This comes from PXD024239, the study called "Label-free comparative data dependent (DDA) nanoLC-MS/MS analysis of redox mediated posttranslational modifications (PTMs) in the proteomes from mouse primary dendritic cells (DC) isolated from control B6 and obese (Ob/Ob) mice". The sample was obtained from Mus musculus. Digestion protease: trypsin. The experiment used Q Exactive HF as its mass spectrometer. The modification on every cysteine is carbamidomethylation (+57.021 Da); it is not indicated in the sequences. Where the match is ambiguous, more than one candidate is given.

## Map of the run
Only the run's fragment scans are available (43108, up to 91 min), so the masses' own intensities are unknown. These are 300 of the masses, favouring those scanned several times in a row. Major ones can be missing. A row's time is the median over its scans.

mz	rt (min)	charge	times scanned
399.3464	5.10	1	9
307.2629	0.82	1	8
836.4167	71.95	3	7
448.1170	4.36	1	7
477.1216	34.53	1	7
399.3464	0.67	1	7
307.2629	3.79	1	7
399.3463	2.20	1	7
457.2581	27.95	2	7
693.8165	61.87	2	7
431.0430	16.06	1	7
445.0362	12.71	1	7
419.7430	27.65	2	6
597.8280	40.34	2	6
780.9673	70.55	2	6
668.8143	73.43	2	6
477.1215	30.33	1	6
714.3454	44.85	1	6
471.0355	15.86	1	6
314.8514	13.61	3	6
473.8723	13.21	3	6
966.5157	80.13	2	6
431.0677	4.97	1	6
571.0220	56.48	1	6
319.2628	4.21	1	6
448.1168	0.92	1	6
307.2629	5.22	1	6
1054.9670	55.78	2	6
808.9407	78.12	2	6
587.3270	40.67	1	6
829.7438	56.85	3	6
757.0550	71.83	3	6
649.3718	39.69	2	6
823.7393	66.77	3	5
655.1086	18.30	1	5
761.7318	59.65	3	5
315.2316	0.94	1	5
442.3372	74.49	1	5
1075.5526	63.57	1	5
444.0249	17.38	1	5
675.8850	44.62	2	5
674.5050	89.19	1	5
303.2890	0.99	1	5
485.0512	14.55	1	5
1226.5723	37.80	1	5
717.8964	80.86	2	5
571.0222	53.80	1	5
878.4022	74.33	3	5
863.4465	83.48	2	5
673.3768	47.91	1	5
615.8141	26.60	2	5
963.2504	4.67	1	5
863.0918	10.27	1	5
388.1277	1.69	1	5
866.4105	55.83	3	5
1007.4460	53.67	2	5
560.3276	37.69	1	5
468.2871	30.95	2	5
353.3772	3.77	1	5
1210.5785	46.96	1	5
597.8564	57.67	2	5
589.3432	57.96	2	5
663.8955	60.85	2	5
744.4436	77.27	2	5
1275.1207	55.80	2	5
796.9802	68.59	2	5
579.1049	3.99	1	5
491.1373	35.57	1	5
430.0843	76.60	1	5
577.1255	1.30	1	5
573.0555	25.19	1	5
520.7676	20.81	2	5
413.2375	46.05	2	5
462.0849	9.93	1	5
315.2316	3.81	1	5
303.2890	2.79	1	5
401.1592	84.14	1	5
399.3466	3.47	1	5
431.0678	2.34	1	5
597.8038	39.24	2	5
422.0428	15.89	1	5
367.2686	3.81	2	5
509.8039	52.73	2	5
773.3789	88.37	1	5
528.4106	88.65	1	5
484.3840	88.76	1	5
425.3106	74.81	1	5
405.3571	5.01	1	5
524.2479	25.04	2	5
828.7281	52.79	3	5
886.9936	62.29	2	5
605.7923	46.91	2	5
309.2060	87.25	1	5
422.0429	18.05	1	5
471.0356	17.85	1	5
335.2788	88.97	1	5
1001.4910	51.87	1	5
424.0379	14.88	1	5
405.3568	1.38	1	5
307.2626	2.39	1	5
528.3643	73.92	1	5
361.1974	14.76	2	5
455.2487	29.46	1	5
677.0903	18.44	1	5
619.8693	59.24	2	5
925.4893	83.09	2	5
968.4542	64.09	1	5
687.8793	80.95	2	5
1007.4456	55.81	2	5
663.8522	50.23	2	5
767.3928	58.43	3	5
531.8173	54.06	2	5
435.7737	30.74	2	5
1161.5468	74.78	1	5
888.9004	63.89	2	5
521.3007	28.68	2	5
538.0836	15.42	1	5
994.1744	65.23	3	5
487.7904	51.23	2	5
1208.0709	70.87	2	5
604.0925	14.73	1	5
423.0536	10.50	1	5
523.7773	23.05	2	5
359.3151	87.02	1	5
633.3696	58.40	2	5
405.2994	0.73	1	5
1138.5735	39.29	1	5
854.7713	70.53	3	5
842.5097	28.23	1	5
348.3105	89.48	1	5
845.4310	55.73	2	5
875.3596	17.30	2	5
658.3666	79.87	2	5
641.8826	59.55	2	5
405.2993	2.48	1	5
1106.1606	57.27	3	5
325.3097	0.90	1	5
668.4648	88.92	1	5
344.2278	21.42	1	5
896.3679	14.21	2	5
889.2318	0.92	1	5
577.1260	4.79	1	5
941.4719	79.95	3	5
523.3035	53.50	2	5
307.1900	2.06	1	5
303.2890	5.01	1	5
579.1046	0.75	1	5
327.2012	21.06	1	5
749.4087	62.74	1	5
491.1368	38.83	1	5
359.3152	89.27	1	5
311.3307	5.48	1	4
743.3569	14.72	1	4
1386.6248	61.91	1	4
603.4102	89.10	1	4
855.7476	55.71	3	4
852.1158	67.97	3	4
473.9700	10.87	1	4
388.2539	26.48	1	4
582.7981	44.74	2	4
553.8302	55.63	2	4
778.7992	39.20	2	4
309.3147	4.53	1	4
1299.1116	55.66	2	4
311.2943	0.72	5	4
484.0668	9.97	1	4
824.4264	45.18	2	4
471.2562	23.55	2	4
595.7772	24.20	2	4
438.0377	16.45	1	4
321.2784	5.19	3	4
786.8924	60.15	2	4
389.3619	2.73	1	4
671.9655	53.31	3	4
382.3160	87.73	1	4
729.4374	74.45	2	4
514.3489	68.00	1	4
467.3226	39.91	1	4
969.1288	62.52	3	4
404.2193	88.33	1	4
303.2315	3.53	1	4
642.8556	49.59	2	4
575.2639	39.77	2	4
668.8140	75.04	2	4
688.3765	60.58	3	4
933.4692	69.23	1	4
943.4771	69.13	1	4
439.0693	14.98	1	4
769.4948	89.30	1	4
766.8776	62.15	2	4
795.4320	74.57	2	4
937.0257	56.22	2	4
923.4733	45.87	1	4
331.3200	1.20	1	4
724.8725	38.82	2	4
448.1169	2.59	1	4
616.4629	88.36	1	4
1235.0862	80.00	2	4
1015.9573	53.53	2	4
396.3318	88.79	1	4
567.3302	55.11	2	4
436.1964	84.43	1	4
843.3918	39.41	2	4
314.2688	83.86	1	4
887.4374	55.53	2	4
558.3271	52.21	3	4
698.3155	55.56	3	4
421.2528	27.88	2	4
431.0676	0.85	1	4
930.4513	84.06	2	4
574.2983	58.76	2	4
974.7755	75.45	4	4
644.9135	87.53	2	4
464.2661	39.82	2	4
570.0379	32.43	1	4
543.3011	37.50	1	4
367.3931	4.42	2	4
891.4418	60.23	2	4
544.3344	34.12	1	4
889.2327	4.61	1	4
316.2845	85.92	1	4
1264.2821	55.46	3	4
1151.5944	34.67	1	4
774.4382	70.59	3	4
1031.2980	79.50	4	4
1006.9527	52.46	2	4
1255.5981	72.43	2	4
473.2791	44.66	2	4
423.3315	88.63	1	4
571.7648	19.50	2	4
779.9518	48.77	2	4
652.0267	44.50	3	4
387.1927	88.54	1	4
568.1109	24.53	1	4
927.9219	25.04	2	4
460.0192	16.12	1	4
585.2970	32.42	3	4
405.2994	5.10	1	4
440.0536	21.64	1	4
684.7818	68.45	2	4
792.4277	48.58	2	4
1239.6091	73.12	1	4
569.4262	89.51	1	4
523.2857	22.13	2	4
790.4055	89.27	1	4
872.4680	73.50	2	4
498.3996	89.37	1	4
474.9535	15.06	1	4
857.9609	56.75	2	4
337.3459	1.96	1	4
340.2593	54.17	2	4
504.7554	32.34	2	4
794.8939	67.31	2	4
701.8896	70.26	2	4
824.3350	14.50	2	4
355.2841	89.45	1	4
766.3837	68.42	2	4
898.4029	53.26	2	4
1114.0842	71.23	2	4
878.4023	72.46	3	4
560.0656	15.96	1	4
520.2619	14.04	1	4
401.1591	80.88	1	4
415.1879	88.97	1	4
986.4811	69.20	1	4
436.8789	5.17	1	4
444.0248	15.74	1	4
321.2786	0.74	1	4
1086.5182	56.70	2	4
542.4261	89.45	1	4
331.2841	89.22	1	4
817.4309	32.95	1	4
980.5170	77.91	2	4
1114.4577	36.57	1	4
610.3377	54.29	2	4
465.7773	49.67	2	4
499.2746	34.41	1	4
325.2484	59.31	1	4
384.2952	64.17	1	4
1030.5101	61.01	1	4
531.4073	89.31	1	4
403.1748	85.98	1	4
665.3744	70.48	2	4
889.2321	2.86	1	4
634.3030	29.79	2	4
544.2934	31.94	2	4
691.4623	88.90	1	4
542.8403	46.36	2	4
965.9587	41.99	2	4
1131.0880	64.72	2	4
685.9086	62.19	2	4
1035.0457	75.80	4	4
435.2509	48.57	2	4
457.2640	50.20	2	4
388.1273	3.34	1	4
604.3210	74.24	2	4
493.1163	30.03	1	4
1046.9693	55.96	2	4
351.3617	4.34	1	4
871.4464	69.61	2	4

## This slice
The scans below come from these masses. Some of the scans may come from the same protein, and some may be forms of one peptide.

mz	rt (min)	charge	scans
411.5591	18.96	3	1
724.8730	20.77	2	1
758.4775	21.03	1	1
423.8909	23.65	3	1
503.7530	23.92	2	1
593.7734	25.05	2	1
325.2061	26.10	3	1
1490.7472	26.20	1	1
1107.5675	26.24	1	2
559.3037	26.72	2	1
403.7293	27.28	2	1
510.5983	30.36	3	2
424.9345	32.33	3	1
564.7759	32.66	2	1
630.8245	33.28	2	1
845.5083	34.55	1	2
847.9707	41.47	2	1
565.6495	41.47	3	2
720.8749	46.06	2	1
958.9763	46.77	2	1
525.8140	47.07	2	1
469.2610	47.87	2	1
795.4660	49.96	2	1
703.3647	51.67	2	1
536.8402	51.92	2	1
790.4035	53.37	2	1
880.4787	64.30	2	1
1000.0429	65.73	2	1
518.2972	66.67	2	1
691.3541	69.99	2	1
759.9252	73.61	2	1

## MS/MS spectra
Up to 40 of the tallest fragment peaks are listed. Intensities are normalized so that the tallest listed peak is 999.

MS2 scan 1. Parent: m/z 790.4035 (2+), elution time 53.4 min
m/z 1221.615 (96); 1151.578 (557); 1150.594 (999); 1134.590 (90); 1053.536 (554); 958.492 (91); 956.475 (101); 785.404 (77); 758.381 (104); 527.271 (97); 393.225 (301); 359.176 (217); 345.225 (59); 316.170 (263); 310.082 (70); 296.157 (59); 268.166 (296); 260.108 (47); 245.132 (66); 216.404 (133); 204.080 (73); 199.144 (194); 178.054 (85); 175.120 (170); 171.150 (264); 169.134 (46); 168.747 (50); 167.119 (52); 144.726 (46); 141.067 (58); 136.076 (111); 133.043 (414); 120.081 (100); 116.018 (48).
Marked peaks:
y10: 1150.59
y9: 1053.54
immonium C(cam): 133.04
y3: 393.23
a2: 171.15
b3: 359.18
b2: 199.14
y1: 175.12
immonium Y: 136.08
y8: 956.48
immonium F: 120.08
b5: 527.27
y11: 1221.62
VC internal: 260.11
Ranking:
1) VVCAPPTAYIDFAR (almost certain, 99%)
From: Triosephosphate isomerase (Tpi1, P17751)

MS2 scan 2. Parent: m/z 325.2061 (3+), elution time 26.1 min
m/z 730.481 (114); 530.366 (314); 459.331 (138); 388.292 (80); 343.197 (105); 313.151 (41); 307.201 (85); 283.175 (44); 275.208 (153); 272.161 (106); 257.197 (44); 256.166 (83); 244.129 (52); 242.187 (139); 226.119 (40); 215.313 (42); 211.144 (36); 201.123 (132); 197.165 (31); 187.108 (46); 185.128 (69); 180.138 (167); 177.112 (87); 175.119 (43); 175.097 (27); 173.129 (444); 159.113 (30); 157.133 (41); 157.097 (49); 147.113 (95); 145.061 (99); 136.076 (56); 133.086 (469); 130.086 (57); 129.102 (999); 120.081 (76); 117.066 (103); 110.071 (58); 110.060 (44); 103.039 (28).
Marked peaks:
y1-H2O: 129.10
y5: 530.37
y2: 275.21
y4: 459.33
y7: 730.48
SLA internal: 272.16
SLAA internal: 343.20
a2: 117.07
b2: 145.06
y1: 147.11
LAA internal: 256.17
y3: 388.29
y1-NH3: 130.09
b3: 244.13
y2-H2O: 257.20
b4-H2O: 313.15
b3-H2O: 226.12
Ranking:
1) SGVSLAALKK (almost certain, 99%)
From: Histone H1.2 (H1-2, P15864) (or a close relative)

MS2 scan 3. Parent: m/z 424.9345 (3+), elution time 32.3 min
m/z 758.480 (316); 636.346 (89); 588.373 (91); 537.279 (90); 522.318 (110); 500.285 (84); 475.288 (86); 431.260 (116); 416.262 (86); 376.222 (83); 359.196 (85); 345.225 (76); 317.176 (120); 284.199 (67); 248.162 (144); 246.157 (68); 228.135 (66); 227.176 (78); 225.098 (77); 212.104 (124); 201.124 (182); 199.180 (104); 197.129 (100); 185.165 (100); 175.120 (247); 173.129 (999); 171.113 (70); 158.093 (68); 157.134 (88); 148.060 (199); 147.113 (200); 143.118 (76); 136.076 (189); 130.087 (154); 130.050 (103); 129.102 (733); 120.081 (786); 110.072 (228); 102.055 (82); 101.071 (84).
Marked peaks:
a2: 173.13
y1-H2O: 129.10
y7: 758.48
y1: 147.11
b2: 201.12
y1-NH3: 130.09
y2: 248.16
y5: 588.37
y4: 475.29
y3-NH3: 359.20
immonium Q: 101.07
y3: 376.22
GIL internal: 284.20
Ranking:
1) SLVSKGILVQTK (almost certain, 99%)
From: Histone H1.2 (H1-2, P15864)

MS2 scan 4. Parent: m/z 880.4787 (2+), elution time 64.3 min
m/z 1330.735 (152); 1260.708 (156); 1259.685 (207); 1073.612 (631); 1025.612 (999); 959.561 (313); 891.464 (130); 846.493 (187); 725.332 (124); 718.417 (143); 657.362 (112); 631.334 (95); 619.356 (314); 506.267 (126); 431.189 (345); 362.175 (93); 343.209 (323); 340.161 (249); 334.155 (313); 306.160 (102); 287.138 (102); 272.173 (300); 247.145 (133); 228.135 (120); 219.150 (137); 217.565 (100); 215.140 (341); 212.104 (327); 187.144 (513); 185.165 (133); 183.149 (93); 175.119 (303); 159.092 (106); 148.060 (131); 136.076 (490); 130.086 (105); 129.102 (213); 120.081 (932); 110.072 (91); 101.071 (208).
Marked peaks:
y9: 1073.61
a2: 187.14
immonium Y: 136.08
b2: 215.14
y3: 343.21
y5: 619.36
y8: 959.56
y1: 175.12
y2: 272.17
immonium Q: 101.07
y10: 1259.69
y7: 846.49
y11: 1330.74
y6: 718.42
y4: 506.27
NL internal: 228.14
y11-NH3 2+: 657.36
immonium W: 159.09
SQA internal: 287.14
Ranking:
1) TLSQAWNLQVLYAPR (almost certain, 99%)
From: B-cell receptor CD22 (Cd22, P35329)

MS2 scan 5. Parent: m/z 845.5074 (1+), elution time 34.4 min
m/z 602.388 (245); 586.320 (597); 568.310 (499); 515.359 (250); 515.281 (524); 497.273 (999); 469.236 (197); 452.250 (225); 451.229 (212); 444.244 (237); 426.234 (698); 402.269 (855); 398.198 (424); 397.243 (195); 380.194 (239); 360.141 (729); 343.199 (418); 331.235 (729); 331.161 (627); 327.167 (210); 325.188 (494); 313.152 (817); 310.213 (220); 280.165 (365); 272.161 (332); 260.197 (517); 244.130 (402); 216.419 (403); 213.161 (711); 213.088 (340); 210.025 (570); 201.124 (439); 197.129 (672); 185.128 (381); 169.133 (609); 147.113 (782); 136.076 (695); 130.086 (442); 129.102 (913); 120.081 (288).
Compared with scan 2, the neutral mass is about 128.10 Da lighter. The peaks in common include scan 2's b3 and y1. Shifted by that mass: scan 2's y3 to 260.20 (y2 here), y4 to 331.24 (y3 here), y5 to 402.27 (y4 here), y7 to 602.39 (y6 here).
Marked peaks:
b6-H2O: 497.27
y1-H2O: 129.10
y4: 402.27
b4-H2O: 313.15
y1: 147.11
y3: 331.24
b5-H2O: 426.23
b4: 331.16
b7: 586.32
b6: 515.28
y2: 260.20
b7-H2O: 568.31
SL internal: 201.12
SLAA internal: 343.20
b3: 244.13
LA internal: 185.13
SLA internal: 272.16
y5: 515.36
y6: 602.39
b5: 444.24
Ranking:
1) SGVSLAALK (almost certain, 99%)
From: Histone H1.2 (H1-2, P15864) (or a close relative)

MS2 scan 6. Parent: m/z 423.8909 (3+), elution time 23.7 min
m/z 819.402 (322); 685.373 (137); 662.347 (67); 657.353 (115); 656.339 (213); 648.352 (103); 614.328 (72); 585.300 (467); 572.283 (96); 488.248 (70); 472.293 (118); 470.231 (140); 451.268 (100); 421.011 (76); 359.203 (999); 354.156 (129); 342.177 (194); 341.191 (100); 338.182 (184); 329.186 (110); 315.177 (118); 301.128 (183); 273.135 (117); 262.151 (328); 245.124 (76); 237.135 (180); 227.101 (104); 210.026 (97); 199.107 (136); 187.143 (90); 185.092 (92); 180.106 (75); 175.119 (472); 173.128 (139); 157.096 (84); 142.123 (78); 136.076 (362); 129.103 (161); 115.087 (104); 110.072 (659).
Marked peaks:
y3: 359.20
immonium H: 110.07
y1: 175.12
y5: 585.30
immonium Y: 136.08
y2: 262.15
y7: 819.40
y6: 656.34
y3-NH3: 342.18
TVH internal: 338.18
HY internal: 301.13
VH internal: 237.14
y4-H2O: 470.23
b6: 685.37
PE-CO internal: 199.11
HY-CO internal: 273.14
PE internal: 227.10
b4: 451.27
y3-H2O: 341.19
PS internal: 185.09
a2: 187.14
PS-CO internal: 157.10
y2-NH3: 245.12
y3 2+: 180.11
b5: 614.33
y4: 488.25
Ranking:
1) LTVHYAPEPSR (almost certain, 99%)
From: B-cell receptor CD22 (Cd22, P35329)

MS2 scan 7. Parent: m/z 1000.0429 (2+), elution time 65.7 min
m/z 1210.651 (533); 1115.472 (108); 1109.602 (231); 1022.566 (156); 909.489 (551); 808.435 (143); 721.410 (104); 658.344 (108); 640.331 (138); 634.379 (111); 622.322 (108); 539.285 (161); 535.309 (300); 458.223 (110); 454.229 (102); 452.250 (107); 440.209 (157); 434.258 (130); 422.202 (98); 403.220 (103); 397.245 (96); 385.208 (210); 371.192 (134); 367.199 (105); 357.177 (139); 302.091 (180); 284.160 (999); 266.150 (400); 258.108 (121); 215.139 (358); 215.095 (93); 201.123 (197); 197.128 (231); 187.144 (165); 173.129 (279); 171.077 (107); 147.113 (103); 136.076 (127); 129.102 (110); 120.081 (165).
Marked peaks:
b3-H2O: 284.16
y9: 909.49
y12: 1210.65
b2: 215.14
y5: 535.31
SI-CO internal: 173.13
b2-H2O: 197.13
y11: 1109.60
SI internal: 201.12
a2: 187.14
y10: 1022.57
y8: 808.44
y4: 434.26
y6: 634.38
y1-H2O: 129.10
y7: 721.41
y1: 147.11
TSIT internal: 403.22
b4-H2O: 397.25
Ranking:
1) ITSITSSVTSITSSVTSSIK (almost certain, 99%)
From: B-cell receptor CD22 (Cd22, P35329)

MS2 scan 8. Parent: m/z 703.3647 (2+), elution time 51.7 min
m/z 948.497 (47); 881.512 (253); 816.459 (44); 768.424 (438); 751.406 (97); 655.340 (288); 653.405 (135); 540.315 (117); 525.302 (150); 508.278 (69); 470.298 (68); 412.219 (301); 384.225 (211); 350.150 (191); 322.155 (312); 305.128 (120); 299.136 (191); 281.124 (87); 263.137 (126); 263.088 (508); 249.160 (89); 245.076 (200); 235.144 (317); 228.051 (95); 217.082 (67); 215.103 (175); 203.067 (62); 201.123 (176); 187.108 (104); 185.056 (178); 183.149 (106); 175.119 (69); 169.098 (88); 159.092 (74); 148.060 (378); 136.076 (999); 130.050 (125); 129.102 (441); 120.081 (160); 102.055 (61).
Marked peaks:
immonium Y: 136.08
y2: 263.09
b7: 768.42
y1: 148.06
YV-CO internal: 235.14
PSNI internal: 412.22
b6: 655.34
b8: 881.51
y2-H2O: 245.08
PSN internal: 299.14
a2: 201.12
VD internal: 215.10
PSNIL internal: 525.30
YV internal: 263.14
y1-H2O: 130.05
VD-CO internal: 187.11
PSN-H2O internal: 281.12
immonium E: 102.06
Ranking:
1) DLKPSNILYVDE (highly likely, 90%)
From: Ribosomal protein S6 kinase alpha-3 (Rps6ka3, P18654) (or a close relative)

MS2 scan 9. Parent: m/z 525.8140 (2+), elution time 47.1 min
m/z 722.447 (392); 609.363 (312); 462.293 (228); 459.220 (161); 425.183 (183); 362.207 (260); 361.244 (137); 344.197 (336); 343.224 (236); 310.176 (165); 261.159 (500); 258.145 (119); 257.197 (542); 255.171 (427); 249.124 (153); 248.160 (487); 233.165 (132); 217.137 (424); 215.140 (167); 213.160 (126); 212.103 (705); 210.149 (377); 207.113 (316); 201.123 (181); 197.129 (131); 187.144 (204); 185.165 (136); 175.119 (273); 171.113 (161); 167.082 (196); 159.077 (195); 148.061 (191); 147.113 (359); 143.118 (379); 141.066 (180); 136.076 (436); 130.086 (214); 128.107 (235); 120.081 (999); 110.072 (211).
Marked peaks:
immonium F: 120.08
b3-H2O: 212.10
y2: 248.16
y6: 722.45
y1: 147.11
LFT-H2O internal: 344.20
y5: 609.36
LFT internal: 362.21
y4: 462.29
y1-NH3: 130.09
b2: 159.08
b2-H2O: 141.07
y3: 361.24
SAV internal: 258.15
Ranking:
1) ASAVLFTITK (almost certain, 99%)
From: Ribosomal protein S6 kinase alpha-3 (Rps6ka3, P18654)

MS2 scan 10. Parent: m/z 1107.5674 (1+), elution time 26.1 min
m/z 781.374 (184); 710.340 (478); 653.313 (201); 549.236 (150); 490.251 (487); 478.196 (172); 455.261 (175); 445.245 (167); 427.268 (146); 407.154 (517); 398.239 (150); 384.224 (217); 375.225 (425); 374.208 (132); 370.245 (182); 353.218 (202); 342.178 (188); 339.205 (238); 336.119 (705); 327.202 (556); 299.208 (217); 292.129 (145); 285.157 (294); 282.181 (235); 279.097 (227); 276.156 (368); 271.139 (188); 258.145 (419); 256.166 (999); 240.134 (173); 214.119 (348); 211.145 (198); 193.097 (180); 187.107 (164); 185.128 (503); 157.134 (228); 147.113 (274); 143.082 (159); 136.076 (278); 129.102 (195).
Marked peaks:
b3: 256.17
GYD internal: 336.12
b4: 327.20
AGYD internal: 407.15
b2: 185.13
y4: 490.25
y6: 710.34
y3: 375.23
y2-H2O: 258.15
y2: 276.16
AAA internal: 214.12
immonium Y: 136.08
y1: 147.11
a2: 157.13
YD internal: 279.10
a4: 299.21
y5: 653.31
y1-H2O: 129.10
AAAG internal: 271.14
y7: 781.37
a5: 370.25
b6: 455.26
AA internal: 143.08
b5: 398.24
a6: 427.27
AGY internal: 292.13
Ranking:
1) ALAAAGYDVEK (almost certain, 99%)
From: Histone H1.2 (H1-2, P15864) (or a close relative)

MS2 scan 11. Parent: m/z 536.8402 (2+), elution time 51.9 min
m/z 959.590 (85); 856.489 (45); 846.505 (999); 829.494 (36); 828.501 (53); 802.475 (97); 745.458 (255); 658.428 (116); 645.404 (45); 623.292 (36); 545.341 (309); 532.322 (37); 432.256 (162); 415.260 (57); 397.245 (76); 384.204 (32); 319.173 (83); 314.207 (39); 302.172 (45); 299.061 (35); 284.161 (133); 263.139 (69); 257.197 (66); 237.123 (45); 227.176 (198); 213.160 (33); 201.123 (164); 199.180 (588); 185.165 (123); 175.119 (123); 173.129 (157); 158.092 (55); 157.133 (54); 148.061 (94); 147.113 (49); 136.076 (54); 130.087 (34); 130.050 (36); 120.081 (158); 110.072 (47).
Marked peaks:
y8: 846.51
a2: 199.18
y5: 545.34
y7: 745.46
b2: 227.18
SI internal: 201.12
y4: 432.26
SI-CO internal: 173.13
ITS-H2O internal: 284.16
y1: 175.12
y6: 658.43
y9: 959.59
y3: 319.17
b4-H2O: 397.25
b4: 415.26
y1-NH3: 158.09
y8-H2O: 828.50
ITS internal: 302.17
SIL internal: 314.21
Ranking:
1) IITSILLSGR (almost certain, 99%)
From: Protein-tyrosine kinase 2-beta (Ptk2b, Q9QVP9)

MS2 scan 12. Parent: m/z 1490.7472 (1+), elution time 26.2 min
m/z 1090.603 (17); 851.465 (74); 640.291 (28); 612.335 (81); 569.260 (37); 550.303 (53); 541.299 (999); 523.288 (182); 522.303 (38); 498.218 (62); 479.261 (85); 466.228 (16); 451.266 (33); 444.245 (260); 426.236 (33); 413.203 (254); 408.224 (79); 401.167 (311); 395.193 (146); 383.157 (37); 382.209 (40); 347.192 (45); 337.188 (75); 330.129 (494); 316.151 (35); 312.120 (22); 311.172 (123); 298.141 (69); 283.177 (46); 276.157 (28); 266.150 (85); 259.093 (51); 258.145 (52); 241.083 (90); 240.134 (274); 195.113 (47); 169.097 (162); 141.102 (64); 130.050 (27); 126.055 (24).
Marked peaks:
y5: 541.30
b3: 330.13
b4: 401.17
AAP internal: 240.13
y4: 444.25
AP internal: 169.10
PPAE internal: 395.19
AAPA internal: 311.17
APP internal: 266.15
PAAPAA internal: 479.26
y6: 612.34
PAAPA internal: 408.22
PAAP internal: 337.19
y9: 851.47
PAE internal: 298.14
AP-CO internal: 141.10
b5: 498.22
y2-H2O: 258.15
b2: 259.09
PP internal: 195.11
y3: 347.19
b6: 569.26
y4-H2O: 426.24
y2: 276.16
b7: 640.29
b1: 130.05
y12: 1090.60
Ranking:
1) [+42.0106]-SEAAPAAPAAAPPAEK (almost certain, 99%)
From: Histone H1.2 (H1-2, P15864)

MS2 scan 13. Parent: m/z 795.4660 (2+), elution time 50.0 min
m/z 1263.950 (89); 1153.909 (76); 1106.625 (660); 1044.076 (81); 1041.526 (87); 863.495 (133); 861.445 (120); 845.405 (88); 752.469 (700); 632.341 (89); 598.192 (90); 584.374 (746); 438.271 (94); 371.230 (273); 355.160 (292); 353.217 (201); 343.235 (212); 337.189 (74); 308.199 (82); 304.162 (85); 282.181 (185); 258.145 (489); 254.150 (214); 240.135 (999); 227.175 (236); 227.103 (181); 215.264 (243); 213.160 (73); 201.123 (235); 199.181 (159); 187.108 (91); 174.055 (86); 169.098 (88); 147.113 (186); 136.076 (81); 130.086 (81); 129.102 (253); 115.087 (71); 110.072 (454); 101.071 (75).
Marked peaks:
b3-H2O: 240.14
y6: 584.37
y8: 752.47
y11: 1106.63
b3: 258.15
PEQ internal: 355.16
b4: 371.23
y1-H2O: 129.10
LL internal: 227.18
a4: 343.24
b4-H2O: 353.22
y1: 147.11
PAL internal: 282.18
PE internal: 227.10
LL-CO internal: 199.18
y9-NH3: 863.50
PALGV internal: 438.27
SV internal: 187.11
PA internal: 169.10
y1-NH3: 130.09
immonium Q: 101.07
PAPA internal: 337.19
VL internal: 213.16
Ranking:
1) ASVLLPEQPAPALGVK (highly likely, 90%)
From: Transducin beta-like protein 3 (Tbl3, Q8C4J7)

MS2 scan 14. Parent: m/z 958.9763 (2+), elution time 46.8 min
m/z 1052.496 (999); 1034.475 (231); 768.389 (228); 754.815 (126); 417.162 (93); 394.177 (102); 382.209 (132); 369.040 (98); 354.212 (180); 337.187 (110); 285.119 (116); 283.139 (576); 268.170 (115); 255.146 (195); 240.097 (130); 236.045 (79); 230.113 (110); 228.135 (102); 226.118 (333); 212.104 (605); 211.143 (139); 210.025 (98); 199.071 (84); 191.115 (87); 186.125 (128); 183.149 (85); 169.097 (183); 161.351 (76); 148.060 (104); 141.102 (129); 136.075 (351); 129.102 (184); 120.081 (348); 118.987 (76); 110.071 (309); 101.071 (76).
Marked peaks:
y9: 1052.50
b3: 212.10
b4: 283.14
GPA internal: 226.12
immonium H: 110.07
y9-H2O: 1034.48
a4: 255.15
PA internal: 169.10
a5: 354.21
IP internal: 211.14
b5: 382.21
PA-CO internal: 141.10
y2: 285.12
y1: 148.06
VQ internal: 228.14
IP-CO internal: 183.15
immonium Q: 101.07
Ranking:
1) GGPAVQQNIPSNLLQDHE (highly likely, 90%)
From: Actin nucleation-promoting factor WAS (Was, P70315)

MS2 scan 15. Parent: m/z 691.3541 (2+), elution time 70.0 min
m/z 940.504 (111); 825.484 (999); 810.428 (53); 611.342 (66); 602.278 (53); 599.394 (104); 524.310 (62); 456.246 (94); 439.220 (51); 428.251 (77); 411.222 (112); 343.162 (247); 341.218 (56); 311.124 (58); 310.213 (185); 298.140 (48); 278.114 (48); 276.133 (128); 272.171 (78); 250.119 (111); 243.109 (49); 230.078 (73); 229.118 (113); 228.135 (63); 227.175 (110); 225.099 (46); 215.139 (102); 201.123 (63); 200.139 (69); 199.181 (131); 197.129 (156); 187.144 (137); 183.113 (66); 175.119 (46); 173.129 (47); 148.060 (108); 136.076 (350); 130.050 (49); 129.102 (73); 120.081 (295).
Marked peaks:
immonium Y: 136.08
immonium F: 120.08
b3: 343.16
b2: 229.12
y1: 148.06
b4: 456.25
a4: 428.25
a2: 201.12
y2: 311.12
NIL internal: 341.22
b4-NH3: 439.22
y1-H2O: 130.05
Ranking:
1) LDNILLFQNYE (almost certain, 99%)
From: B-cell receptor CD22 (Cd22, P35329)

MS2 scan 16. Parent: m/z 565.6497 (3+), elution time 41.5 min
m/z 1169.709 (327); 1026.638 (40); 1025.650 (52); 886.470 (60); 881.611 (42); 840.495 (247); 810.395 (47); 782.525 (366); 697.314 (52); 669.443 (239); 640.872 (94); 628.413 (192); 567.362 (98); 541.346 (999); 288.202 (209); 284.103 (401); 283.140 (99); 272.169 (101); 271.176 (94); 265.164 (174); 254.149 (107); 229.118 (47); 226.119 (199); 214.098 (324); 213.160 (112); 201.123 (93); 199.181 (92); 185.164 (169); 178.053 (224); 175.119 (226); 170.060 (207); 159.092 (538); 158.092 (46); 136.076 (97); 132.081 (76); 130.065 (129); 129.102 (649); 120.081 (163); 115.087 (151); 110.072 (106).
Marked peaks:
y5: 541.35
immonium W: 159.09
b2-NH3: 284.10
y7: 782.53
y12: 1169.71
y6: 669.44
y1: 175.12
y2: 288.20
PQ internal: 226.12
VL-CO internal: 185.16
VL internal: 213.16
PGV internal: 254.15
PQG internal: 283.14
y13-NH3 2+: 640.87
y5 2+: 271.18
y10: 1025.65
y1-NH3: 158.09
Ranking:
1) WNPQGSGSVLKPGVLR (highly likely, 90%)
From: B-cell receptor CD22 (Cd22, P35329)

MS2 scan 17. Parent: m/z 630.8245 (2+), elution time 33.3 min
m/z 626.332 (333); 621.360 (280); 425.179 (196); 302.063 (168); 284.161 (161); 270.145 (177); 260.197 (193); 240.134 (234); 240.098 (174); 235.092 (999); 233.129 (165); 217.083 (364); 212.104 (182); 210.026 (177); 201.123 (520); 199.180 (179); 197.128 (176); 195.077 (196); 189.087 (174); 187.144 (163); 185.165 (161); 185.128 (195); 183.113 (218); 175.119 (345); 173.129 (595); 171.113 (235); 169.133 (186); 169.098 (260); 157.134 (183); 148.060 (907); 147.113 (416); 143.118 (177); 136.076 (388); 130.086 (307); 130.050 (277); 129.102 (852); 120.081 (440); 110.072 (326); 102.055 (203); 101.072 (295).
Marked peaks:
y2: 235.09
y1: 148.06
y2-H2O: 217.08
b6: 626.33
immonium Q: 101.07
y1-H2O: 130.05
immonium E: 102.06
b2: 185.13
a2: 157.13
Ranking:
1) LAQQNAVTSLSE (more likely than not, 80%)
2) something else (less likely, 20%)
From: Protein-tyrosine kinase 2-beta (Ptk2b, Q9QVP9), if the peptide is right

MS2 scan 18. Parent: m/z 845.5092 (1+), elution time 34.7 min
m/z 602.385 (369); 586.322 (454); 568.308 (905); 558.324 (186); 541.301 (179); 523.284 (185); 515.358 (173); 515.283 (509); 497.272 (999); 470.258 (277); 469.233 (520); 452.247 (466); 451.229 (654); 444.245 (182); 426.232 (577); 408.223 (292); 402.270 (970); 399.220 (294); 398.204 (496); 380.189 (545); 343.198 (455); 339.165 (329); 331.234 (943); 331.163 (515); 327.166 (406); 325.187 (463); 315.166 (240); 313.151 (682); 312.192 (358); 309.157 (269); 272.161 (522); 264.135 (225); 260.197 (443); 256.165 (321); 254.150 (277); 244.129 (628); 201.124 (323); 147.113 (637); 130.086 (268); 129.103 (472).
The same precursor as scan 5 and at about the same time. Shared peaks include scan 5's b6, b7, y1, y2, y3, y4, y5 and y6.
Marked peaks:
b6-H2O: 497.27
y4: 402.27
y3: 331.23
b7-H2O: 568.31
b4-H2O: 313.15
y1: 147.11
b3: 244.13
b5-H2O: 426.23
SLA internal: 272.16
b4: 331.16
b6: 515.28
y1-H2O: 129.10
SLAA internal: 343.20
b7: 586.32
y2: 260.20
y6: 602.39
SL internal: 201.12
LAA internal: 256.17
SLA-H2O internal: 254.15
a7: 558.32
b5: 444.25
y5: 515.36
Ranking:
1) SGVSLAALK (almost certain, 99%)
From: Histone H1.2 (H1-2, P15864) (or a close relative)

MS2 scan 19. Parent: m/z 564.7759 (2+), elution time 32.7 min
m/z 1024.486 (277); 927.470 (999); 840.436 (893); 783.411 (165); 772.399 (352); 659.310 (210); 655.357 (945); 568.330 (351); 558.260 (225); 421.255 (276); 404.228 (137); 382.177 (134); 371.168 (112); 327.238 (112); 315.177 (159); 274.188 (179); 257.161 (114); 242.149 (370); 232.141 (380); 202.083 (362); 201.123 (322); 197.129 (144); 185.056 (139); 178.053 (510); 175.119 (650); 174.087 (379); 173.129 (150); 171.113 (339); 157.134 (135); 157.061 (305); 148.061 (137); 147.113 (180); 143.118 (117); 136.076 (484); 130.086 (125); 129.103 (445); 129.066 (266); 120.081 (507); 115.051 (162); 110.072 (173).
Marked peaks:
y8: 927.47
y5: 655.36
y7: 840.44
y1: 175.12
immonium F: 120.08
a2: 174.09
b2: 202.08
y4: 568.33
y3: 421.26
y2: 274.19
y6: 783.41
b2-NH3: 185.06
y3-NH3: 404.23
SFF internal: 382.18
y2-NH3: 257.16
Ranking:
1) NSSGQSFFVR (almost certain, 99%)
From: B-cell receptor CD22 (Cd22, P35329)

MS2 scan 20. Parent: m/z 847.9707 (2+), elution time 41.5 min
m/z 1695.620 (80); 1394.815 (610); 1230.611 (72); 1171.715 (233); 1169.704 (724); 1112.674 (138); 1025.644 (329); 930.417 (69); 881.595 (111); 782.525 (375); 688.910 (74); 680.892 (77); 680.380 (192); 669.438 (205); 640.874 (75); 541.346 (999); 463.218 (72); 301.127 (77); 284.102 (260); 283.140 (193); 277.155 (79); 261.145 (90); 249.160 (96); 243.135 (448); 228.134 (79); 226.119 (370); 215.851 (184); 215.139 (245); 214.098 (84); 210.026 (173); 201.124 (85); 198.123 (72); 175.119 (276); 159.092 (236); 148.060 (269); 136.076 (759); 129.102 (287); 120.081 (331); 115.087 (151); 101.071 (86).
Same neutral mass as scan 16, in a different charge state and at about the same time. Shared peaks include scan 16's y1, y5, y6, y7, y10 and y12.
Marked peaks:
y5: 541.35
y12: 1169.70
y14: 1394.82
y7: 782.53
PQ internal: 226.12
y10: 1025.64
y1: 175.12
b2-NH3: 284.10
immonium W: 159.09
y6: 669.44
PQG internal: 283.14
y11: 1112.67
y8: 881.60
immonium Q: 101.07
b2: 301.13
y13-NH3 2+: 640.87
y14-H2O 2+: 688.91
PQ-CO internal: 198.12
Ranking:
1) WNPQGSGSVLKPGVLR (almost certain, 99%)
From: B-cell receptor CD22 (Cd22, P35329)

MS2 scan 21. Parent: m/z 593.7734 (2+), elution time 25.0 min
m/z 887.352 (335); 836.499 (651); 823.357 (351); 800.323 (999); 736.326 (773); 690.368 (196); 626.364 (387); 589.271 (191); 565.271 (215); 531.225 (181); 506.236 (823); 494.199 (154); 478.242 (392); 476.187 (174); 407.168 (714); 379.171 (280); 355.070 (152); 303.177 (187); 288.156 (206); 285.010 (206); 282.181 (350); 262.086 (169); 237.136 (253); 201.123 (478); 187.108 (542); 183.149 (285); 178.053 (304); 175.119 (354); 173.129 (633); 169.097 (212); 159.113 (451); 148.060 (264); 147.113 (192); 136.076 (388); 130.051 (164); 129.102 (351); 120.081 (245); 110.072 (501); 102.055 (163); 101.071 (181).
Marked peaks:
y7: 800.32
PGDHV internal: 506.24
y7-CH4SO: 736.33
PGDH internal: 407.17
b2: 187.11
immonium H: 110.07
a2: 159.11
y8-CH4SO: 823.36
b3-H2O: 282.18
y8: 887.35
y1: 148.06
b2-H2O: 169.10
SIS internal: 288.16
y4: 531.23
y1-H2O: 130.05
immonium E: 102.06
Ranking:
1) VSISPGDHVM[+15.9949]E (almost certain, 98%)
From: B-cell receptor CD22 (Cd22, P35329)

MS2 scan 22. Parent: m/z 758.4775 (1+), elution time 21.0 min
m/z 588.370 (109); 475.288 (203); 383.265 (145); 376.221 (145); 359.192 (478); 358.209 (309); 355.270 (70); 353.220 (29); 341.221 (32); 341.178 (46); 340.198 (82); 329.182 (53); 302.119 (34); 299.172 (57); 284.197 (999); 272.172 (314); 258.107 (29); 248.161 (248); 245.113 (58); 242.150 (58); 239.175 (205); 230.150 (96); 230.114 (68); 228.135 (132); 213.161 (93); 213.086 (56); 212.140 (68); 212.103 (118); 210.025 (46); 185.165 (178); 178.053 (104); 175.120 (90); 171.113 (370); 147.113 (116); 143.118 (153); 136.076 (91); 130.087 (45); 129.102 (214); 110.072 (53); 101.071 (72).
Against scan 3, the neutral mass is about 514.31 Da lighter. Recurring here: scan 3's y1, y2, y3, y4 and y5.
Marked peaks:
b3: 284.20
b2: 171.11
y3-H2O: 358.21
y2: 248.16
y1-H2O: 129.10
y4: 475.29
LV-CO internal: 185.17
a2: 143.12
b4: 383.27
y3: 376.22
VQ internal: 228.14
QT-H2O internal: 212.10
y1: 147.11
y5: 588.37
y2-H2O: 230.15
LV internal: 213.16
immonium Q: 101.07
a4: 355.27
QT internal: 230.11
VQT internal: 329.18
LVQ internal: 341.22
Ranking:
1) GILVQTK (almost certain, 99%)
From: Histone H1.2 (H1-2, P15864)

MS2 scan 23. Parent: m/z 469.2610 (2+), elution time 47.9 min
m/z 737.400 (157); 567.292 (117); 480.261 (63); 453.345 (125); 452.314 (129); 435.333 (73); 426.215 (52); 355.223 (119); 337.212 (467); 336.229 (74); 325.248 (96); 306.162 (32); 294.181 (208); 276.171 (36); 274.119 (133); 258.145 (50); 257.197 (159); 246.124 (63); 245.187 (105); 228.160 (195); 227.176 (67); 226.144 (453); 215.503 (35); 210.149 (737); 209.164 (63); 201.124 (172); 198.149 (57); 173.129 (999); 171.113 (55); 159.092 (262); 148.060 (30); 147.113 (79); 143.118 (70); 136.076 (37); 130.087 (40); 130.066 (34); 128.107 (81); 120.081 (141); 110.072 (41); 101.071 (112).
Marked peaks:
a2: 173.13
immonium W: 159.09
y2: 294.18
b2: 201.12
y6: 737.40
immonium F: 120.08
y4: 567.29
y1: 147.11
y3: 480.26
AVS internal: 258.15
y1-NH3: 130.09
y2-H2O: 276.17
Ranking:
1) TVAVSWFK (almost certain, 99%)
From: B-cell receptor CD22 (Cd22, P35329)

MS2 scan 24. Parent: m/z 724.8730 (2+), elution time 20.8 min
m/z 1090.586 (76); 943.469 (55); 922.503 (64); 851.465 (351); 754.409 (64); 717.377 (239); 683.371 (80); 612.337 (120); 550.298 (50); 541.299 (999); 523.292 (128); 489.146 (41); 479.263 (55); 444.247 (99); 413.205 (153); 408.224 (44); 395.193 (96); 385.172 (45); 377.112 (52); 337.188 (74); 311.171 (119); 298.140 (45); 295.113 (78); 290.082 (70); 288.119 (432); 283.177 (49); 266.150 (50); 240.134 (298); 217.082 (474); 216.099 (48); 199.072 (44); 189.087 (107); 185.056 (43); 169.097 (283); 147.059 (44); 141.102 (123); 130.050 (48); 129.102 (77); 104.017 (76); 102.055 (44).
Compared with scan 12, this peptide measures about 42.01 Da lighter. Recurring here: scan 12's y4, y5, y6, y9 and y12. Moved by the same mass: scan 12's b2 to 217.08, b3 to 288.12.
Marked peaks:
y5: 541.30
b2: 217.08
b3: 288.12
y9: 851.47
AAP internal: 240.13
AP internal: 169.10
y5-H2O: 523.29
AP-CO internal: 141.10
y6: 612.34
AAPA internal: 311.17
a2: 189.09
y4: 444.25
PPAE internal: 395.19
y7: 683.37
y1-H2O: 129.10
y12: 1090.59
PAAP internal: 337.19
y10: 922.50
y8: 754.41
PAAPAA internal: 479.26
APP internal: 266.15
PAE internal: 298.14
PAAPA internal: 408.22
b2-H2O: 199.07
immonium E: 102.06
Ranking:
1) SEAAPAAPAAAPPAEK (almost certain, 99%)
From: Histone H1.2 (H1-2, P15864)

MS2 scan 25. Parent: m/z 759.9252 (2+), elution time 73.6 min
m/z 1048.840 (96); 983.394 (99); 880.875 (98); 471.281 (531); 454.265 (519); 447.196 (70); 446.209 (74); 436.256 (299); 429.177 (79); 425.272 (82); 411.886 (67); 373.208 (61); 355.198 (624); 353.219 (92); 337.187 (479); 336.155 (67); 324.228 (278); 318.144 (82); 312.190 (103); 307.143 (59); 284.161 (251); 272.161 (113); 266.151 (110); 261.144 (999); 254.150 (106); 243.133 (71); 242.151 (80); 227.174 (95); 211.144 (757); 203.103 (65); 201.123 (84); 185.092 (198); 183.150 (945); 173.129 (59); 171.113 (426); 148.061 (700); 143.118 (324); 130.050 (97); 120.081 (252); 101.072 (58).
Marked peaks:
y2: 261.14
PI-CO internal: 183.15
PI internal: 211.14
y1: 148.06
b4-H2O: 355.20
y4: 471.28
b5-H2O: 454.27
b2: 171.11
a2: 143.12
PIL internal: 324.23
immonium F: 120.08
TT-H2O internal: 185.09
b3: 272.16
b3-H2O: 254.15
TPI internal: 312.19
y1-H2O: 130.05
IL internal: 227.17
VT internal: 201.12
SFT-H2O internal: 318.14
IQ internal: 242.15
y2-H2O: 243.13
SFT internal: 336.16
TT internal: 203.10
b4: 373.21
VT-CO internal: 173.13
immonium Q: 101.07
Ranking:
1) AVTTVIQSFTPILE (highly likely, 90%)
From: B-cell receptor CD22 (Cd22, P35329)

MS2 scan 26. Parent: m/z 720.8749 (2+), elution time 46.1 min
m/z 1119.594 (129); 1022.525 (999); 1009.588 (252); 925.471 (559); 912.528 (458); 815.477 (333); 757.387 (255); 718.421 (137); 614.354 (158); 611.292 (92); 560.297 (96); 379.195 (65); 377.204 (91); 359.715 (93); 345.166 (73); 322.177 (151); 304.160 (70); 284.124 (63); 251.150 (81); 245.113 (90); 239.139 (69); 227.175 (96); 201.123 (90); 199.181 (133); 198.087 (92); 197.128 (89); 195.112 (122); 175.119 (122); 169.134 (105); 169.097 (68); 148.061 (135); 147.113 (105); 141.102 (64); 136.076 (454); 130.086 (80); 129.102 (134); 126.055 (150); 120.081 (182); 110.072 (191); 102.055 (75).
Marked peaks:
y9: 1022.53
y8: 925.47
y6: 757.39
b3: 322.18
y10: 1119.59
y1: 175.12
y10 2+: 560.30
a2: 197.13
immonium E: 102.06
y2: 304.16
y6 2+: 379.20
Ranking:
1) [-17.0265]-QLPPPPAPINEER (almost certain, 98%)
From: Actin nucleation-promoting factor WAS (Was, P70315)

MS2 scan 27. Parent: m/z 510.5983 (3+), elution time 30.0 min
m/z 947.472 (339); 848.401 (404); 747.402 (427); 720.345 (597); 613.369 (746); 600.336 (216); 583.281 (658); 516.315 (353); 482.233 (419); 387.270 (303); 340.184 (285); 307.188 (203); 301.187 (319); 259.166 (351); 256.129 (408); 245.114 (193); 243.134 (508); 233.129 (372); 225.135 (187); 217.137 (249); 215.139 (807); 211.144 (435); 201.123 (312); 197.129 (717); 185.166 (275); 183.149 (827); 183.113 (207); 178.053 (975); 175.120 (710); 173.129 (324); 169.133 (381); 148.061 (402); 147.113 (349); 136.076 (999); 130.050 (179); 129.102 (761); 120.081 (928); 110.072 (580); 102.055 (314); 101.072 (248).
Marked peaks:
immonium Y: 136.08
a2: 215.14
y1: 175.12
y5: 583.28
y6: 720.35
immonium H: 110.07
b2: 243.13
y4: 482.23
y7: 848.40
y8: 947.47
immonium E: 102.06
b3: 340.18
immonium Q: 101.07
Ranking:
1) LEPLEVQHTGSYR selected as M+1 (almost certain, 99%)
From: B-cell receptor CD22 (Cd22, P35329)

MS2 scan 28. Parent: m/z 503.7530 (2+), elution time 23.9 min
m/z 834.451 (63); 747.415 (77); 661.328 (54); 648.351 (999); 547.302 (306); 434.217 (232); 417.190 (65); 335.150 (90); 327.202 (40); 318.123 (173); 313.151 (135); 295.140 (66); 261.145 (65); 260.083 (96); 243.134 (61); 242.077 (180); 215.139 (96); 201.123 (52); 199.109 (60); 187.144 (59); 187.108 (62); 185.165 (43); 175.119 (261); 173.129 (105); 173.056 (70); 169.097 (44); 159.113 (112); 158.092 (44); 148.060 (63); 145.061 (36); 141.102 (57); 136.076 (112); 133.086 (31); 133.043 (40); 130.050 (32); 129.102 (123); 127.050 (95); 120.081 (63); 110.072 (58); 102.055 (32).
Marked peaks:
y5: 648.35
y4: 547.30
y1: 175.12
y3: 434.22
b3-H2O: 242.08
y2-NH3: 318.12
SV-CO internal: 159.11
VT-CO internal: 173.13
TL internal: 215.14
y2: 335.15
y6: 747.42
b2: 173.06
y3-NH3: 417.19
y7: 834.45
SV internal: 187.11
TL-CO internal: 187.14
VT internal: 201.12
SV-H2O internal: 169.10
y1-NH3: 158.09
immonium C(cam): 133.04
a2: 145.06
Ranking:
1) GDSVTLVCR (almost certain, 99%)
From: B-cell receptor CD22 (Cd22, P35329)

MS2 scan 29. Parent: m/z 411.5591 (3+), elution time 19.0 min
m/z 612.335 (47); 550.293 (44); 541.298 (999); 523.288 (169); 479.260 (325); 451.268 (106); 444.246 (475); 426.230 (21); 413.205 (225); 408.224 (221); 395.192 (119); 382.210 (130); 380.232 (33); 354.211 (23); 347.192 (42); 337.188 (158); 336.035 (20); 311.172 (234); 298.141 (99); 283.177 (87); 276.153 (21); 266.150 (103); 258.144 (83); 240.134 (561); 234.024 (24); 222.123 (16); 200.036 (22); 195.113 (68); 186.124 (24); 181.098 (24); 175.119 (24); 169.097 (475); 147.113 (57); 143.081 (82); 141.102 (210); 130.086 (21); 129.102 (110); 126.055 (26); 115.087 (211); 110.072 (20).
Relative to scan 24, the neutral mass is about 216.08 Da lighter. Shared peaks include that scan's y4, y5 and y6.
Marked peaks:
y5: 541.30
b3: 240.13
y4: 444.25
AP internal: 169.10
b6: 479.26
b4: 311.17
PAAPA internal: 408.22
a2: 115.09
AP-CO internal: 141.10
y5-H2O: 523.29
PAAP internal: 337.19
b5: 382.21
PPAE internal: 395.19
y1-H2O: 129.10
a6: 451.27
APP internal: 266.15
PAE internal: 298.14
a4: 283.18
y2-H2O: 258.14
b2: 143.08
PP internal: 195.11
y1: 147.11
y6: 612.34
b7: 550.29
y3: 347.19
a5: 354.21
y2: 276.15
y1-NH3: 130.09
y9 2+: 426.23
b3-H2O: 222.12
Ranking:
1) AAPAAPAAAPPAEK (almost certain, 99%)
From: Histone H1.2 (H1-2, P15864)

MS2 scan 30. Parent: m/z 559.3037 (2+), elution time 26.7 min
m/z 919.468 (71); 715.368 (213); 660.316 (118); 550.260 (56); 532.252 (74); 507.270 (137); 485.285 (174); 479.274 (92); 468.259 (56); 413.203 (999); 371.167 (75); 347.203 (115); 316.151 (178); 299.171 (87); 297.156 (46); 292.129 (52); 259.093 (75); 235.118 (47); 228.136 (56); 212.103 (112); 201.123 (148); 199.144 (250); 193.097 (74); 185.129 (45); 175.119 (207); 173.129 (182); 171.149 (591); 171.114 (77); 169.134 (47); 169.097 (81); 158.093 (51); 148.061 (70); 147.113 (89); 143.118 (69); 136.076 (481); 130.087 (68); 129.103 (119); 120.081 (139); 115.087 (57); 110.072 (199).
Marked peaks:
y4: 413.20
a2: 171.15
b2: 199.14
immonium H: 110.07
y3: 316.15
ANL internal: 299.17
PA internal: 169.10
VA internal: 171.11
y5-H2O: 532.25
y9: 919.47
y1: 148.06
VA-CO internal: 143.12
NL internal: 228.14
y5: 550.26
HP internal: 235.12
LA internal: 185.13
Ranking:
1) VVANLAHPPAE (almost certain, 99%)
From: Protein-tyrosine kinase 2-beta (Ptk2b, Q9QVP9)

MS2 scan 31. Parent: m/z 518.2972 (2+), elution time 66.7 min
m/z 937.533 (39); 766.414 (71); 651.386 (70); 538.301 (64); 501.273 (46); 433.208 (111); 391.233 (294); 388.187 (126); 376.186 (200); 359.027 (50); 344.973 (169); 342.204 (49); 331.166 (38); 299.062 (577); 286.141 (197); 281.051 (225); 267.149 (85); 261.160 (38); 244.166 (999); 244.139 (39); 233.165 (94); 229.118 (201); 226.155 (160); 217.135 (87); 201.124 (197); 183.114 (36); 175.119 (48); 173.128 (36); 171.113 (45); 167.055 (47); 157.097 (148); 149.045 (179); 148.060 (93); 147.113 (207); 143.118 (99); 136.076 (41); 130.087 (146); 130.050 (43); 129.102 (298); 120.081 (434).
Marked peaks:
y2: 244.17
immonium F: 120.08
a2: 129.10
y3: 391.23
y1: 147.11
LD internal: 229.12
DLF internal: 376.19
GLD internal: 286.14
LD-CO internal: 201.12
y2-H2O: 226.16
b2: 157.10
y1-NH3: 130.09
GL-CO internal: 143.12
LF-CO internal: 233.17
y6: 766.41
y5: 651.39
y4: 538.30
LDL internal: 342.20
GL internal: 171.11
LF internal: 261.16
Ranking:
1) VGLDLFFPK (almost certain, 99%)
From: Protein-tyrosine kinase 2-beta (Ptk2b, Q9QVP9)

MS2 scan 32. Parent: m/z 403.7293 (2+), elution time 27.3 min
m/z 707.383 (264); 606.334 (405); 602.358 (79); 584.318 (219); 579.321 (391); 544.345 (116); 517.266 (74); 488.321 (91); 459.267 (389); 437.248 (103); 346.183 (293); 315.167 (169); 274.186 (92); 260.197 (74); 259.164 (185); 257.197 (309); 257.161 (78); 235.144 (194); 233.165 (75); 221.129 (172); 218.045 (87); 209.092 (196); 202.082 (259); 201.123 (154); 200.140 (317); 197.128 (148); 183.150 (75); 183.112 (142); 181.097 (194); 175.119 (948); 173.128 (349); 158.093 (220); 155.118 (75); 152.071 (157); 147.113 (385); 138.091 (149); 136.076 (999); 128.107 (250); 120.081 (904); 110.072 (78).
Marked peaks:
y1: 175.12
immonium F: 120.08
y5: 606.33
y4: 459.27
a2: 173.13
y3: 346.18
y6: 707.38
y1-NH3: 158.09
b2: 201.12
b2-H2O: 183.11
Ranking:
1) VTFLGNR (almost certain, 98%)
From: B-cell receptor CD22 (Cd22, P35329)

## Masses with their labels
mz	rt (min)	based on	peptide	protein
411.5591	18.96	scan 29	AAPAAPAAAPPAEK	H1-2
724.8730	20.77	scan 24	SEAAPAAPAAAPPAEK	H1-2
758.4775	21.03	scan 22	GILVQTK	H1-2
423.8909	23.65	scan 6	LTVHYAPEPSR	Cd22
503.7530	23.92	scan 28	GDSVTLVCR	Cd22
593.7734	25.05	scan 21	VSISPGDHVM[+15.9949]E	Cd22
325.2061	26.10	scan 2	SGVSLAALKK	H1-2 (or a close relative)
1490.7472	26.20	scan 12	[+42.0106]-SEAAPAAPAAAPPAEK	H1-2
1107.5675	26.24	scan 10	ALAAAGYDVEK	H1-2 (or a close relative)
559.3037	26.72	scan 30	VVANLAHPPAE	Ptk2b
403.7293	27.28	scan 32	VTFLGNR	Cd22
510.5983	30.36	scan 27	LEPLEVQHTGSYR selected as M+1	Cd22
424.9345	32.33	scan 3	SLVSKGILVQTK	H1-2
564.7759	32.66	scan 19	NSSGQSFFVR	Cd22
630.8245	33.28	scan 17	LAQQNAVTSLSE (uncertain)	Ptk2b, if the peptide is right
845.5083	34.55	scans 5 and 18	SGVSLAALK	H1-2 (or a close relative)
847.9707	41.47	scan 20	WNPQGSGSVLKPGVLR	Cd22
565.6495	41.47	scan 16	WNPQGSGSVLKPGVLR	Cd22
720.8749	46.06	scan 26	[-17.0265]-QLPPPPAPINEER	Was
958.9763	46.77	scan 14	GGPAVQQNIPSNLLQDHE	Was
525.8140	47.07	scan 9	ASAVLFTITK	Rps6ka3
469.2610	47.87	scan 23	TVAVSWFK	Cd22
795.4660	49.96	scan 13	ASVLLPEQPAPALGVK	Tbl3
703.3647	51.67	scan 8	DLKPSNILYVDE	Rps6ka3 (or a close relative)
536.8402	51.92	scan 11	IITSILLSGR	Ptk2b
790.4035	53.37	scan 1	VVCAPPTAYIDFAR	Tpi1
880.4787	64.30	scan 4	TLSQAWNLQVLYAPR	Cd22
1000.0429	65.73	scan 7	ITSITSSVTSITSSVTSSIK	Cd22
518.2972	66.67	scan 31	VGLDLFFPK	Ptk2b
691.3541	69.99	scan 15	LDNILLFQNYE	Cd22
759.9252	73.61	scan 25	AVTTVIQSFTPILE	Cd22

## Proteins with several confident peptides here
- Scans 2, 3, 5, 10, 12, 18, 22, 24 and 29: 7 peptides of Histone H1.2 (H1-2, P15864). These scans cover residues 2-17, 55-75 and 86-97 of its 212 residues. 3 of the peptides could also come from a close relative.
- Scans 4, 6, 7, 15, 16, 19, 20, 21, 23, 25, 27, 28 and 32: 12 peptides of B-cell receptor CD22 (Cd22, P35329). These scans cover residues 57-67, 102-108, 193-212, 289-296, 346-356, 442-464, 477-492, 601-615, 619-629, 667-679 and 745-754 of its 868 residues.
- Scans 8 and 9: 2 peptides of Ribosomal protein S6 kinase alpha-3 (Rps6ka3, P18654). These scans cover residues 516-525 and 539-550 of its 740 residues. 1 of the peptides could also come from a close relative.
- Scans 11, 30 and 31: 3 peptides of Protein-tyrosine kinase 2-beta (Ptk2b, Q9QVP9). These scans cover residues 70-79, 208-216 and 999-1009 of its 1009 residues. Scan 17 may belong here too.
- Scans 14 and 26: 2 peptides of Actin nucleation-promoting factor WAS (Was, P70315). These scans cover residues 16-33 and 160-172 of its 520 residues.